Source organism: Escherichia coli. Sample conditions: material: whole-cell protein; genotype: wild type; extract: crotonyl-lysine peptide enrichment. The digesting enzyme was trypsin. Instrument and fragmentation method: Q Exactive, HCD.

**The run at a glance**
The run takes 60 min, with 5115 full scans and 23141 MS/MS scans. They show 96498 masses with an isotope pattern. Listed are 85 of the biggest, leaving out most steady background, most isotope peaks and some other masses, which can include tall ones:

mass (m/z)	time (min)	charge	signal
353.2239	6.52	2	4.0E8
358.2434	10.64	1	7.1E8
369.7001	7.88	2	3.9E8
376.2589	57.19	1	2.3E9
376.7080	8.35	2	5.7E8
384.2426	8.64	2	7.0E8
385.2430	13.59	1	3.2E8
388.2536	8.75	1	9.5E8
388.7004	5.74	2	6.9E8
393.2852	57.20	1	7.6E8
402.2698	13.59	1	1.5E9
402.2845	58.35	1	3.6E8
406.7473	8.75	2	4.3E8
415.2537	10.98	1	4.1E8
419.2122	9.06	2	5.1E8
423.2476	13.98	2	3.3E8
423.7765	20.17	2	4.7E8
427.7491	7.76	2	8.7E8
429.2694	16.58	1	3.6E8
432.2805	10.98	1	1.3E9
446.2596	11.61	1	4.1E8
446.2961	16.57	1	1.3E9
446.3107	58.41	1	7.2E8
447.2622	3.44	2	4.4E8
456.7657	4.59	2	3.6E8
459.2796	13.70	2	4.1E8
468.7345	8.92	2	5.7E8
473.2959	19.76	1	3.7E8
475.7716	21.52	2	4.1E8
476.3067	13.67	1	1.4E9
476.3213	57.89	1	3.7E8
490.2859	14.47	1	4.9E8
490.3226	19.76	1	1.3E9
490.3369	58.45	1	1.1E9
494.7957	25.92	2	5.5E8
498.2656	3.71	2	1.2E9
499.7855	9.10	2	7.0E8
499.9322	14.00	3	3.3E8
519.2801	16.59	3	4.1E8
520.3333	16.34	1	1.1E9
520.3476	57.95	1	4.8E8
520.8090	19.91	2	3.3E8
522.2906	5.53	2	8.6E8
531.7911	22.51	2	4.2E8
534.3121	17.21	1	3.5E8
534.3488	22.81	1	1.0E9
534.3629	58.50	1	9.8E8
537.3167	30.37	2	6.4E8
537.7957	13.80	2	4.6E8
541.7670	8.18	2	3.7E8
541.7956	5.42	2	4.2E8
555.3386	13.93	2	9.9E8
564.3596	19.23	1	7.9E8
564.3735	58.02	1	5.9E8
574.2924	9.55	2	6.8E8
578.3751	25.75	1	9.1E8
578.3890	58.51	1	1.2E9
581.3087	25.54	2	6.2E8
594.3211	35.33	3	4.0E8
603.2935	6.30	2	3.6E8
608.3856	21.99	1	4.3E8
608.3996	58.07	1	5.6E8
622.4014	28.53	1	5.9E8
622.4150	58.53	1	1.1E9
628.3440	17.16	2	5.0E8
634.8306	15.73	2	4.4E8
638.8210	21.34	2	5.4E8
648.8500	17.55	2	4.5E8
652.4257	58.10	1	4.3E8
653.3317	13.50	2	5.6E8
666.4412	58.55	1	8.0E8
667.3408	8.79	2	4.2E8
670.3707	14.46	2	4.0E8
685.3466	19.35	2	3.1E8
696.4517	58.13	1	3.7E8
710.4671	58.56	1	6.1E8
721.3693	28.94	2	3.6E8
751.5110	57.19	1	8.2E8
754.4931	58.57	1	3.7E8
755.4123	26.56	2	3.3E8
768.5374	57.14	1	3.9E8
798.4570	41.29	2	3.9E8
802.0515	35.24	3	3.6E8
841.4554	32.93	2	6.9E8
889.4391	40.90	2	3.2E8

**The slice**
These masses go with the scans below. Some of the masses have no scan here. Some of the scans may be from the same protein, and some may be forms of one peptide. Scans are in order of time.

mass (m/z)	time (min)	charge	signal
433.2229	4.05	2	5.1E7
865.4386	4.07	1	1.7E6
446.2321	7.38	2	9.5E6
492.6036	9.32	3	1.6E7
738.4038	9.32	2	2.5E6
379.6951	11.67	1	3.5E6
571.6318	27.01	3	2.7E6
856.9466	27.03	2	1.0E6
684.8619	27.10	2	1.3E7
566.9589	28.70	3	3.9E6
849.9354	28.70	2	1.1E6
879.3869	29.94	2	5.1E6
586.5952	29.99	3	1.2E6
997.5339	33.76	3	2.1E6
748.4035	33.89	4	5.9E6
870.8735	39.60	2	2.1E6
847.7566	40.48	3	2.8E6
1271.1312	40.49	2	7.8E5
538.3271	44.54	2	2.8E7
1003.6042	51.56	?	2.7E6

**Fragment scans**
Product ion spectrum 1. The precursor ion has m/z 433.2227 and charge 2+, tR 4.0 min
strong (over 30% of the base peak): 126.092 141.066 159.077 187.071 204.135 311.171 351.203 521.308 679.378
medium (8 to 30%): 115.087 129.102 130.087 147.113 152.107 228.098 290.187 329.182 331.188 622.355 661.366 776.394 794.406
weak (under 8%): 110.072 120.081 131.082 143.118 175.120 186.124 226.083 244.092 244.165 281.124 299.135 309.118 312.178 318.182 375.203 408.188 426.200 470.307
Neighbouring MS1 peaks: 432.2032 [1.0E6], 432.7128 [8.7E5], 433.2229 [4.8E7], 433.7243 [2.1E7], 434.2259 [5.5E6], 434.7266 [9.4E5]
Shortlist:
  ADGTK[+42.0106]FGK: very likely
Source protein: Tyrosine--tRNA ligase (tyrS, P0AGK0)
Peaks accounted for: y3 = 351.203, y6 = 679.378, immonium K(ac)-NH3 = 126.092, a2 = 159.077, b2 = 187.071, y2 = 204.135, y4 = 521.308, int. GTK[+42.0106]-H2O = 311.171, y1-H2O = 129.102, y7 = 794.406, int. GTK[+42.0106] = 329.182, y1 = 147.113, y7-H2O = 776.394, y5 = 622.355, y6-H2O^2 = 331.188, y1-NH3 = 130.087, int. K[+42.0106]F-CO = 290.187, y6-H2O = 661.366, b3 = 244.092, immonium K(ac) = 143.118, int. K[+42.0106]F = 318.182, immonium F = 120.081, y2-H2O = 186.124, int. K[+42.0106]FG = 375.203, b3-H2O = 226.083

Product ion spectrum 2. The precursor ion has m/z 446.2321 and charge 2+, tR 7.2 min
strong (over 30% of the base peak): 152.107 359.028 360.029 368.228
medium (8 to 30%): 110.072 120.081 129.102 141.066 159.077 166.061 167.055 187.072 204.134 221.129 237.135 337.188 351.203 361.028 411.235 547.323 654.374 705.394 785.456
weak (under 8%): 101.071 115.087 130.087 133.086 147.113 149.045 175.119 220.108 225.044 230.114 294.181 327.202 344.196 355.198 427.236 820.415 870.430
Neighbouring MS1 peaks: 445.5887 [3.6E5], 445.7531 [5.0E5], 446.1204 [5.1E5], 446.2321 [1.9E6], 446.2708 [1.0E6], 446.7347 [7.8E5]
Against scan 1, the neutral mass is about 26.02 Da heavier. Recurring here: that scan's b2, y1, y2 and y3. Shifted by that mass: that scan's y4 to 547.323, y6 to 705.394, y7 to 820.415.
Shortlist:
  ADGTK[+68.0262]FGK: near certain
Source protein: Tyrosine--tRNA ligase (tyrS, P0AGK0)
Peaks accounted for: y1-H2O = 129.102, y3 = 351.203, y6 = 705.394, b2 = 187.072, a2 = 159.077, y2 = 204.134, immonium F = 120.081, y4 = 547.323, y1 = 147.113, y7 = 820.415, y1-NH3 = 130.087, y6-H2O^2 = 344.196

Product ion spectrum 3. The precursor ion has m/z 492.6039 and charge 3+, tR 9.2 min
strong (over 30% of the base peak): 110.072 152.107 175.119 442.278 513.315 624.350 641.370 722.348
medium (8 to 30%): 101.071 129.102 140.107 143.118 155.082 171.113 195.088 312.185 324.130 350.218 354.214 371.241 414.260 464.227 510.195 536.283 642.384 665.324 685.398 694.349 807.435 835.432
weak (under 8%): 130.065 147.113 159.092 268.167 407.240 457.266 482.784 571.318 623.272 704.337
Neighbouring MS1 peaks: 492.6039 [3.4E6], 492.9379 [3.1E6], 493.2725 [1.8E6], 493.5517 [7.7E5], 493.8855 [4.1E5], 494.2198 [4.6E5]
Shortlist:
  LVHGEEGLQAAK[+68.0262]R: near certain
Source protein: Tyrosine--tRNA ligase (tyrS, P0AGK0)
Peaks accounted for: y4 = 513.315, b7 = 722.348, y1 = 175.119, y3 = 442.278, y5-NH3 = 624.350, y5 = 641.370, immonium H = 110.072, immonium Q = 101.071, b8 = 835.432, int. GL-CO = 143.118, b3 = 350.218, y2 = 371.241, b5 = 536.283, a8 = 807.435, y2-NH3 = 354.214, int. GL = 171.113, int. HG = 195.088, a7 = 694.349, int. HGE = 324.130, b6 = 665.324, b7-H2O = 704.337, int. AK[+68.0262] = 268.167, b4 = 407.240

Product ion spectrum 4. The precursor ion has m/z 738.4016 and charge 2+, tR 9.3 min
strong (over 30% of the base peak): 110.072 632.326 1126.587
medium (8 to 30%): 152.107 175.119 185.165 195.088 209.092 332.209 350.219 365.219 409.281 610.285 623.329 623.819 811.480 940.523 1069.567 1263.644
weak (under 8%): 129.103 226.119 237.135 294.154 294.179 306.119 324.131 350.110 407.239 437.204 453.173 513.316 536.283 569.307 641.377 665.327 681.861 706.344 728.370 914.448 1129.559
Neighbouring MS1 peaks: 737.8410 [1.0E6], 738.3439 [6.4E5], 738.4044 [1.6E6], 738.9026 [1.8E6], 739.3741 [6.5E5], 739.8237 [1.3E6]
Same neutral mass as scan 3, in a different charge state and at about the same time. The peaks in common include scan 3's b3, b4, b5, b6, y1, y4 and y5.
Shortlist:
  LVHGEEGLQAAK[+68.0262]R: near certain
Source protein: Tyrosine--tRNA ligase (tyrS, P0AGK0)
Peaks accounted for: y11^2 = 632.326, immonium H = 110.072, y10 = 1126.587, b3 = 350.219, y1 = 175.119, int. HG = 195.088, y8 = 940.523, y7 = 811.480, y9 = 1069.567, a2 = 185.165, y11 = 1263.644, b3-H2O = 332.209, y11-NH3^2 = 623.819, y5 = 641.377, int. HGEE = 453.173, y4 = 513.316, int. HGE = 324.131, int. HGE-H2O = 306.119, int. VH = 237.135, y12^2 = 681.861, b5 = 536.283, b6 = 665.327, int. VHG = 294.154, b4 = 407.239

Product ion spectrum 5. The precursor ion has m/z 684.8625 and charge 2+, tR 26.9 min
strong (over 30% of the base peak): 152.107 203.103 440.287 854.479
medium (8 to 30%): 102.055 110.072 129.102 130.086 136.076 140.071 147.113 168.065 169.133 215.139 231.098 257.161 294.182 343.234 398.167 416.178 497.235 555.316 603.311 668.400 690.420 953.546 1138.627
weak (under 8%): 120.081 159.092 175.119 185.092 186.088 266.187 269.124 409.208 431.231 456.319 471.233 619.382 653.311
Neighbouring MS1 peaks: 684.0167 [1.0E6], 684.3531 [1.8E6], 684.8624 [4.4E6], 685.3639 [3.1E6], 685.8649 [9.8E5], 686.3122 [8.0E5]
Shortlist:
  TEGGAVWLDPK[+68.0262]K: near certain
Source protein: Tyrosine--tRNA ligase (tyrS, P0AGK0)
Peaks accounted for: y3 = 440.287, a2 = 203.103, y6 = 854.479, b2 = 231.098, y10 = 1138.627, int. PK[+68.0262] = 294.182, y4 = 555.316, b5-H2O = 398.167, y5 = 668.400, y7 = 953.546, y1 = 147.113, b6-H2O = 497.235, y2 = 343.234, immonium E = 102.055, y1-H2O = 129.102, y1-NH3 = 130.086, b5 = 416.178, int. GGA = 186.088, int. PK[+68.0262]-CO = 266.187, immonium W = 159.092, int. DPK[+68.0262] = 409.208

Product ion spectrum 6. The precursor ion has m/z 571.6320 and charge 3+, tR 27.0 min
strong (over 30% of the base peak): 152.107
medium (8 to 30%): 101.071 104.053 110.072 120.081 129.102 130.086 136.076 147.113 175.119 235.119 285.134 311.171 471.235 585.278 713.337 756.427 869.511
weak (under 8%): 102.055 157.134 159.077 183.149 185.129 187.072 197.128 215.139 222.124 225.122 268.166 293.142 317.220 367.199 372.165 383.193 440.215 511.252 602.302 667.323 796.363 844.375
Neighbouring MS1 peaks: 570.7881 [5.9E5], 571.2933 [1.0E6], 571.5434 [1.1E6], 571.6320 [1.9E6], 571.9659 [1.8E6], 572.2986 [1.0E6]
Shortlist:
  HFSVNQMINK[+68.0262]EAVK: near certain
Source protein: Tyrosine--tRNA ligase (tyrS, P0AGK0)
Peaks accounted for: immonium H = 110.072, y6 = 756.427, immonium M = 104.053, b6 = 713.337, y7 = 869.511, immonium F = 120.081, b2 = 285.134, y1 = 147.113, b5 = 585.278, b4 = 471.235, y1-H2O = 129.102, int. NK[+68.0262] = 311.171, immonium Q = 101.071, y1-NH3 = 130.086, b3 = 372.165, int. NK[+68.0262]EA = 511.252, immonium E = 102.055, b5^2 = 293.142, int. NK[+68.0262]E = 440.215, b7 = 844.375, y3 = 317.220

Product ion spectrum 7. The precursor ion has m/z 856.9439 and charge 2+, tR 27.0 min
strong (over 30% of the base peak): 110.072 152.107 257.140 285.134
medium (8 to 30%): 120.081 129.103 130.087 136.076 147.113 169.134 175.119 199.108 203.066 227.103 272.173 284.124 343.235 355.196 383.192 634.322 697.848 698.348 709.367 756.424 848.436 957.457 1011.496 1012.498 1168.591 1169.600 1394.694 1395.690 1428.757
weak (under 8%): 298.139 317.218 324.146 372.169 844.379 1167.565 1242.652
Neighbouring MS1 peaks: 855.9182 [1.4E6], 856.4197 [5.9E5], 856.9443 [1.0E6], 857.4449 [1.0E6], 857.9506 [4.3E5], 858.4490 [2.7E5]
Same neutral mass as scan 6, at another charge and at about the same time. Recurring here: that scan's b2, b3, b7, y1, y3 and y6.
Shortlist:
  HFSVNQMINK[+68.0262]EAVK: near certain
Source protein: Tyrosine--tRNA ligase (tyrS, P0AGK0)
Peaks accounted for: b2 = 285.134, immonium H = 110.072, a2 = 257.140, y1 = 147.113, y1-H2O = 129.103, y12 = 1428.757, y1-NH3 = 130.087, y6 = 756.424, prec-NH3^2 = 848.436, immonium F = 120.081, b8 = 957.457, b10^2 = 634.322, y3 = 317.218, b3 = 372.169, y10 = 1242.652, b7 = 844.379

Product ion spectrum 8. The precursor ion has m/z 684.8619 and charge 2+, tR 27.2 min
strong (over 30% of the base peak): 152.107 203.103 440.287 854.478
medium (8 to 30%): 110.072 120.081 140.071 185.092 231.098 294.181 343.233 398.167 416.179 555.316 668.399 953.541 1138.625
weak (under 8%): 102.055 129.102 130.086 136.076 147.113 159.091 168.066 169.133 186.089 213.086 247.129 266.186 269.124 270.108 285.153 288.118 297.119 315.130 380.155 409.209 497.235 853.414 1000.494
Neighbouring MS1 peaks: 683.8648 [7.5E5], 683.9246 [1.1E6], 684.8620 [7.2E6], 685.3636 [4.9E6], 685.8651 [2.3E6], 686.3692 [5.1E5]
The same precursor as scan 5 and at about the same time. Shared peaks include scan 5's y1, y2, y3, y4, y5, y6, y7 and y10.
Shortlist:
  TEGGAVWLDPK[+68.0262]K: near certain
Source protein: Tyrosine--tRNA ligase (tyrS, P0AGK0)
Peaks accounted for: y3 = 440.287, a2 = 203.103, y6 = 854.478, b2 = 231.098, int. PK[+68.0262] = 294.181, y10 = 1138.625, y4 = 555.316, y7 = 953.541, y5 = 668.399, b5-H2O = 398.167, b5 = 416.179, y2 = 343.233, int. PK[+68.0262]-CO = 266.186, b6-H2O = 497.235, int. GGA = 186.089, y1 = 147.113, b3 = 288.118, int. EGGA = 315.130, b2-H2O = 213.086, int. DPK[+68.0262] = 409.209, immonium W = 159.091, immonium E = 102.055, b3-H2O = 270.108, y1-H2O = 129.102, y1-NH3 = 130.086, int. GGAV = 285.153

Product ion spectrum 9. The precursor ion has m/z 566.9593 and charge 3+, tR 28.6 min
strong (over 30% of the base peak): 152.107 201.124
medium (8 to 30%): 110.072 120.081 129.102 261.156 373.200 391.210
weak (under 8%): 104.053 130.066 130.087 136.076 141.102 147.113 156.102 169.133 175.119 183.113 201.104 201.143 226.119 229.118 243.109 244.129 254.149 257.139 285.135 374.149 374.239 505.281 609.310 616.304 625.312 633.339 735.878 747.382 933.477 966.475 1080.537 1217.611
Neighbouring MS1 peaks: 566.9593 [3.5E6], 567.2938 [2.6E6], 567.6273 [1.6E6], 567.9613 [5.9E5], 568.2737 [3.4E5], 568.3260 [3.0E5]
Shortlist:
  DIGK[+68.0262]HFSVNQMINK: near certain
Source protein: Tyrosine--tRNA ligase (tyrS, P0AGK0)
Peaks accounted for: a2 = 201.124, immonium H = 110.072, y2 = 261.156, y1-H2O = 129.102, immonium F = 120.081, int. GK[+68.0262]H = 391.210, y4 = 505.281, y3 = 374.239, y6 = 747.382, y10^2 = 609.310, y1 = 147.113, y8 = 933.477, b2 = 229.118, y12^2 = 735.878, y1-NH3 = 130.087, int. NQ = 243.109, immonium M = 104.053, int. HF = 285.135, int. HF-CO = 257.139, y5 = 633.339, y2-NH3 = 244.129, int. GK[+68.0262] = 254.149, int. NQM = 374.149, y10 = 1217.611

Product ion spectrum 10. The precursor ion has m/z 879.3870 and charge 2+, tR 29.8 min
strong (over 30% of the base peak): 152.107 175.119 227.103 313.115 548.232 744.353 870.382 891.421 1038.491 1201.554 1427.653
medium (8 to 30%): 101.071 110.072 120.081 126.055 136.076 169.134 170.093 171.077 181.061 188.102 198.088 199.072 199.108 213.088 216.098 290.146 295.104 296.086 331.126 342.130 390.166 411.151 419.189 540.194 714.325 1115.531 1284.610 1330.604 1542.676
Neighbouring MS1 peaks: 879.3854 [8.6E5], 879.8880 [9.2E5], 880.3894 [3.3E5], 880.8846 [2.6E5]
Shortlist:
  QSDPEYFFK[+68.0262]EEDR: near certain
Source protein: Tyrosine--tRNA ligase (tyrS, P0AGK0)
Peaks accounted for: int. PE = 227.103, y7 = 1038.491, y10 = 1427.653, b3-H2O = 313.115, y6 = 891.421, y1 = 175.119, y8 = 1201.554, y5 = 744.353, prec-H2O^2 = 870.382, y4 = 548.232, int. PEY = 390.166, b5-NH3 = 540.194, b4-NH3 = 411.151, b2 = 216.098, b2-H2O = 198.088, b3 = 331.126, int. PE-CO = 199.108, y2 = 290.146, a1 = 101.071, y9 = 1330.604, y3 = 419.189, b2-NH3 = 199.072, int. DPE = 342.130, immonium F = 120.081, a2 = 188.102, immonium Y = 136.076, y11 = 1542.676, y10^2 = 714.325, int. DP = 213.088

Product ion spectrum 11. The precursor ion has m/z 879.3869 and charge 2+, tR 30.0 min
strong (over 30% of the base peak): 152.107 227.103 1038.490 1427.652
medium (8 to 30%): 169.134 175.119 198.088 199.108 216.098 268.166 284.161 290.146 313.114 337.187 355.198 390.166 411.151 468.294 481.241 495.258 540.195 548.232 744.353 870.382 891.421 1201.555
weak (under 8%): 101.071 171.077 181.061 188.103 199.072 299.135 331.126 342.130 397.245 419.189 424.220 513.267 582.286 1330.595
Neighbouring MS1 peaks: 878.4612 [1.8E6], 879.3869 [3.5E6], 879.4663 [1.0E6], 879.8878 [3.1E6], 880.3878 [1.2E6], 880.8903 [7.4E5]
The same precursor as scan 10 and at about the same time. Shared peaks include that scan's y3, y4, y5, y6, y7, y8, y9 and y10.
Shortlist:
  QSDPEYFFK[+68.0262]EEDR: near certain
Source protein: Tyrosine--tRNA ligase (tyrS, P0AGK0)
Peaks accounted for: int. PE = 227.103, y7 = 1038.490, y10 = 1427.652, b3-H2O = 313.114, y1 = 175.119, y6 = 891.421, y8 = 1201.555, y5 = 744.353, y4 = 548.232, b5-NH3 = 540.195, prec-H2O^2 = 870.382, b4-NH3 = 411.151, y2 = 290.146, int. PE-CO = 199.108, b2-H2O = 198.088, int. PEY = 390.166, b2 = 216.098, y9 = 1330.595, b3 = 331.126, y3 = 419.189, int. DPE = 342.130, a1 = 101.071, b2-NH3 = 199.072, a2 = 188.103

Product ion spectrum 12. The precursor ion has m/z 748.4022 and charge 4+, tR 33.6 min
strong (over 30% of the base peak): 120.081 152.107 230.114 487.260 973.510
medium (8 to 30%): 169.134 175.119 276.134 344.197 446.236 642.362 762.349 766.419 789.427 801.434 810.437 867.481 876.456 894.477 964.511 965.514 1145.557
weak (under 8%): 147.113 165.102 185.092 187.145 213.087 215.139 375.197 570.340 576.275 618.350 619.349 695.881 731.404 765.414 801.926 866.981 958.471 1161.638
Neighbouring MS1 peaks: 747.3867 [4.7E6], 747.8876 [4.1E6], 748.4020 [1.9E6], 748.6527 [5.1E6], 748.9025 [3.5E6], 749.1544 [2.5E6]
Shortlist:
  FQQAGHKPVALVGGATGLIGDPSFK[+68.0262]AAER: near certain
Source protein: Tyrosine--tRNA ligase (tyrS, P0AGK0)
Peaks accounted for: y8 = 973.510, int. GAT = 230.114, immonium F = 120.081, y8^2 = 487.260, y10 = 1145.557, y7 = 876.456, y4 = 446.236, b17^2 = 810.437, y1 = 175.119, y6 = 789.427, b2 = 276.134, y5 = 642.362, b18^2 M+1 = 867.481, b17-H2O^2 = 801.434, int. FK[+68.0262] = 344.197, int. DP = 213.087, b17-NH3^2 = 801.926, b15^2 = 731.404, int. PS = 185.092, b18^2 = 866.981, y3 = 375.197, b14^2 = 695.881, y23^2 = 1161.638

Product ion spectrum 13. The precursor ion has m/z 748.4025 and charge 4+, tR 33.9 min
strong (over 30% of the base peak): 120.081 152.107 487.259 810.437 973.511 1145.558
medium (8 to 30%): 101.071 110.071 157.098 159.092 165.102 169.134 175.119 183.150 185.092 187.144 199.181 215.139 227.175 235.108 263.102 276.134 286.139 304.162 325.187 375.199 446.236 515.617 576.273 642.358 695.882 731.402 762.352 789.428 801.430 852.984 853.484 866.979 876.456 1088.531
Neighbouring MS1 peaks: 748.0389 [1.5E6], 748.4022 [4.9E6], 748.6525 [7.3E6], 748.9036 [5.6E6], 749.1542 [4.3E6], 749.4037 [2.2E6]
The same precursor as scan 12 and at about the same time. Shared peaks include scan 12's y3, y4, y5, y6, y7, y8, y8^2 and y10.
Shortlist:
  FQQAGHKPVALVGGATGLIGDPSFK[+68.0262]AAER: near certain
Source protein: Tyrosine--tRNA ligase (tyrS, P0AGK0)
Peaks accounted for: y8 = 973.511, y8^2 = 487.259, b17^2 = 810.437, y10 = 1145.558, immonium F = 120.081, y4 = 446.236, y7 = 876.456, b2 = 276.134, y1 = 175.119, y6 = 789.428, y5 = 642.358, b18^2 = 866.979, b17-H2O^2 = 801.430, y3 = 375.199, b15^2 = 731.402, int. IGD = 286.139, int. PS = 185.092, int. LI = 227.175, b14^2 = 695.882, immonium Q = 101.071, immonium H = 110.071, y2 = 304.162, int. VG = 157.098, y9 = 1088.531, int. SF = 235.108, int. LI-CO = 199.181

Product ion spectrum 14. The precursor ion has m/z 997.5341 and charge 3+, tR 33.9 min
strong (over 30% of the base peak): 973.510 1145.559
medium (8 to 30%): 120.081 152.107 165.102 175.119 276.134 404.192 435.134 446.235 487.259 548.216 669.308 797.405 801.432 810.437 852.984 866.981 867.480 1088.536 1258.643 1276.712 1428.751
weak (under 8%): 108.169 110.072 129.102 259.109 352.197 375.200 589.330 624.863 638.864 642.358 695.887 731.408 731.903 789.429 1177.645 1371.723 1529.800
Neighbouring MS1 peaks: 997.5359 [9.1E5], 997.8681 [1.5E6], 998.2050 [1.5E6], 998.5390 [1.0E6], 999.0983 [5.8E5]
The same neutral mass as scan 13, at another charge and at about the same time. The peaks in common include scan 13's y3, y4, y5, y6, y8, y8^2, y9 and y10.
Shortlist:
  FQQAGHKPVALVGGATGLIGDPSFK[+68.0262]AAER: near certain
Source protein: Tyrosine--tRNA ligase (tyrS, P0AGK0)
Peaks accounted for: y8 = 973.510, y10 = 1145.559, y11 = 1258.643, immonium F = 120.081, b2 = 276.134, b17^2 = 810.437, b18^2 M+1 = 867.480, b7 = 797.405, y8^2 = 487.259, y1 = 175.119, y13 = 1428.751, y9 = 1088.536, b18^2 = 866.981, b12 = 1276.712, y4 = 446.235, b3 = 404.192, b17-H2O^2 = 801.432, b6 = 669.308, y12 = 1371.723, b11 = 1177.645, y5 = 642.358, b15^2 M+1 = 731.903, y3 = 375.200, y14 = 1529.800, b15^2 = 731.408, y6 = 789.429, b11^2 = 589.330, b2-NH3 = 259.109, b12^2 = 638.864, immonium H = 110.072, b14^2 = 695.887

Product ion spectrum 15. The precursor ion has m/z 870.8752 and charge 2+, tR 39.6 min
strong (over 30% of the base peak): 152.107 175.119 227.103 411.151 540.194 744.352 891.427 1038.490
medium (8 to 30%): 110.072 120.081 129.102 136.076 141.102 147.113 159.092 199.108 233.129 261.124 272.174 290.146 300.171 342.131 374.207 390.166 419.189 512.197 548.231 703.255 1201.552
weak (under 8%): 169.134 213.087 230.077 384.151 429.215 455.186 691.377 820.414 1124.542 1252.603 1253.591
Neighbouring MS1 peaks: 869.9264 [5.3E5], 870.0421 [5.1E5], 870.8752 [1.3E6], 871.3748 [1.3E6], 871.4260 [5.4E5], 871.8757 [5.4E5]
Against scan 11, this peptide measures about 17.02 Da lighter. Shared peaks include scan 11's y1, y2, y3, y4, y5, y6, y7 and y8.
Shortlist:
  [-17.0265]-QSDPEYFFK[+68.0262]EEDR: near certain
Source protein: Tyrosine--tRNA ligase (tyrS, P0AGK0)
Peaks accounted for: int. PE = 227.103, y6 = 891.427, y7 = 1038.490, y1 = 175.119, b5 = 540.194, y5 = 744.352, b4 = 411.151, y8 = 1201.552, y4 = 548.231, int. PEY = 390.166, int. PE-CO = 199.108, immonium F = 120.081, y2 = 290.146, immonium Y = 136.076, y3 = 419.189, b6 = 703.255, a5 = 512.197, int. DPE = 342.131, int. DP = 213.087

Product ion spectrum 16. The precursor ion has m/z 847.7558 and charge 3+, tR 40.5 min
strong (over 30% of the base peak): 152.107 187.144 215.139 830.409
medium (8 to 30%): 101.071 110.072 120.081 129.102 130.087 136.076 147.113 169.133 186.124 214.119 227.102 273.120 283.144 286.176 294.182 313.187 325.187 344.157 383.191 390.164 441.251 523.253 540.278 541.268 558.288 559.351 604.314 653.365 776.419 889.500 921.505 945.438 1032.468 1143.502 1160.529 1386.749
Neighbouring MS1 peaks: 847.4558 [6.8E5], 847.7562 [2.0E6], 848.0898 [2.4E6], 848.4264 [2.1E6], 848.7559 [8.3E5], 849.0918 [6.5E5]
Shortlist:
  TIASNAITINGEK[+68.0262]QSDPEYFFK: near certain
Source protein: Tyrosine--tRNA ligase (tyrS, P0AGK0)
Peaks accounted for: a2 = 187.144, y6 = 830.409, b2 = 215.139, y2 = 294.182, y3 = 441.251, y8 = 1032.468, immonium F = 120.081, y1 = 147.113, b6-H2O = 540.278, immonium Y = 136.076, y1-H2O = 129.102, int. K[+68.0262]Q = 325.187, y4 = 604.314, int. ASNA = 344.157, int. PE = 227.102, int. ASN = 273.120, int. GEK[+68.0262] = 383.191, b6 = 558.288, y1-NH3 = 130.087, y9-NH3 = 1143.502, immonium Q = 101.071, y9 = 1160.529, y7 = 945.438, int. PEY = 390.164, b3 = 286.176, b6-NH3 = 541.268, b7-H2O = 653.365

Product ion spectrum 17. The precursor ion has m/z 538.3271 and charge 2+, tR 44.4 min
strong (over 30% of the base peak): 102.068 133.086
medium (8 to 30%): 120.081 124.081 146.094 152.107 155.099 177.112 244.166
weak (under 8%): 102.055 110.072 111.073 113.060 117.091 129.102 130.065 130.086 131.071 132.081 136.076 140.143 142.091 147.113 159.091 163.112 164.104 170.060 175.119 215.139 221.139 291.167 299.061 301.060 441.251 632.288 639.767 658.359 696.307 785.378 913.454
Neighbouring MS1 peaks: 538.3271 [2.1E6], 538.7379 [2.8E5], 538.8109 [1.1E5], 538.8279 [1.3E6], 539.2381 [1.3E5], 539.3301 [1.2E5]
Shortlist: unknown

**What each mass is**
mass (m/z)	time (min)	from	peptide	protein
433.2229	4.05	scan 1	ADGTK[+42.0106]FGK	tyrS
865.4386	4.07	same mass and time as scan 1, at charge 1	ADGTK[+42.0106]FGK	tyrS
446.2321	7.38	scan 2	ADGTK[+68.0262]FGK	tyrS
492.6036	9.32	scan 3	LVHGEEGLQAAK[+68.0262]R	tyrS
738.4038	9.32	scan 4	LVHGEEGLQAAK[+68.0262]R	tyrS
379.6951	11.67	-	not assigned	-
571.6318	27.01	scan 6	HFSVNQMINK[+68.0262]EAVK	tyrS
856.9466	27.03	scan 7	HFSVNQMINK[+68.0262]EAVK	tyrS
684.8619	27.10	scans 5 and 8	TEGGAVWLDPK[+68.0262]K	tyrS
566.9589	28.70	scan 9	DIGK[+68.0262]HFSVNQMINK	tyrS
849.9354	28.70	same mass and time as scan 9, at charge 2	DIGK[+68.0262]HFSVNQMINK	tyrS
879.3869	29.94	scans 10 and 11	QSDPEYFFK[+68.0262]EEDR	tyrS
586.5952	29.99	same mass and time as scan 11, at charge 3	QSDPEYFFK[+68.0262]EEDR	tyrS
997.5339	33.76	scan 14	FQQAGHKPVALVGGATGLIGDPSFK[+68.0262]AAER	tyrS
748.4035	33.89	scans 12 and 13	FQQAGHKPVALVGGATGLIGDPSFK[+68.0262]AAER	tyrS
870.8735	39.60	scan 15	[-17.0265]-QSDPEYFFK[+68.0262]EEDR	tyrS
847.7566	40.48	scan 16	TIASNAITINGEK[+68.0262]QSDPEYFFK	tyrS
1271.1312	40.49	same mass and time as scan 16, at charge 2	TIASNAITINGEK[+68.0262]QSDPEYFFK	tyrS
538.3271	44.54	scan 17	not assigned	-
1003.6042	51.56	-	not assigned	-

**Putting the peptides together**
- Scans 1, 2, 3, 4, 5, 6, 7, 8, 9, 10, 11, 12, 13, 14, 15 and 16: 8 peptides of Tyrosine--tRNA ligase (tyrS, P0AGK0). These scans cover residues 61-89, 141-158, 231-250, 310-322 and 378-403 of its 424 residues.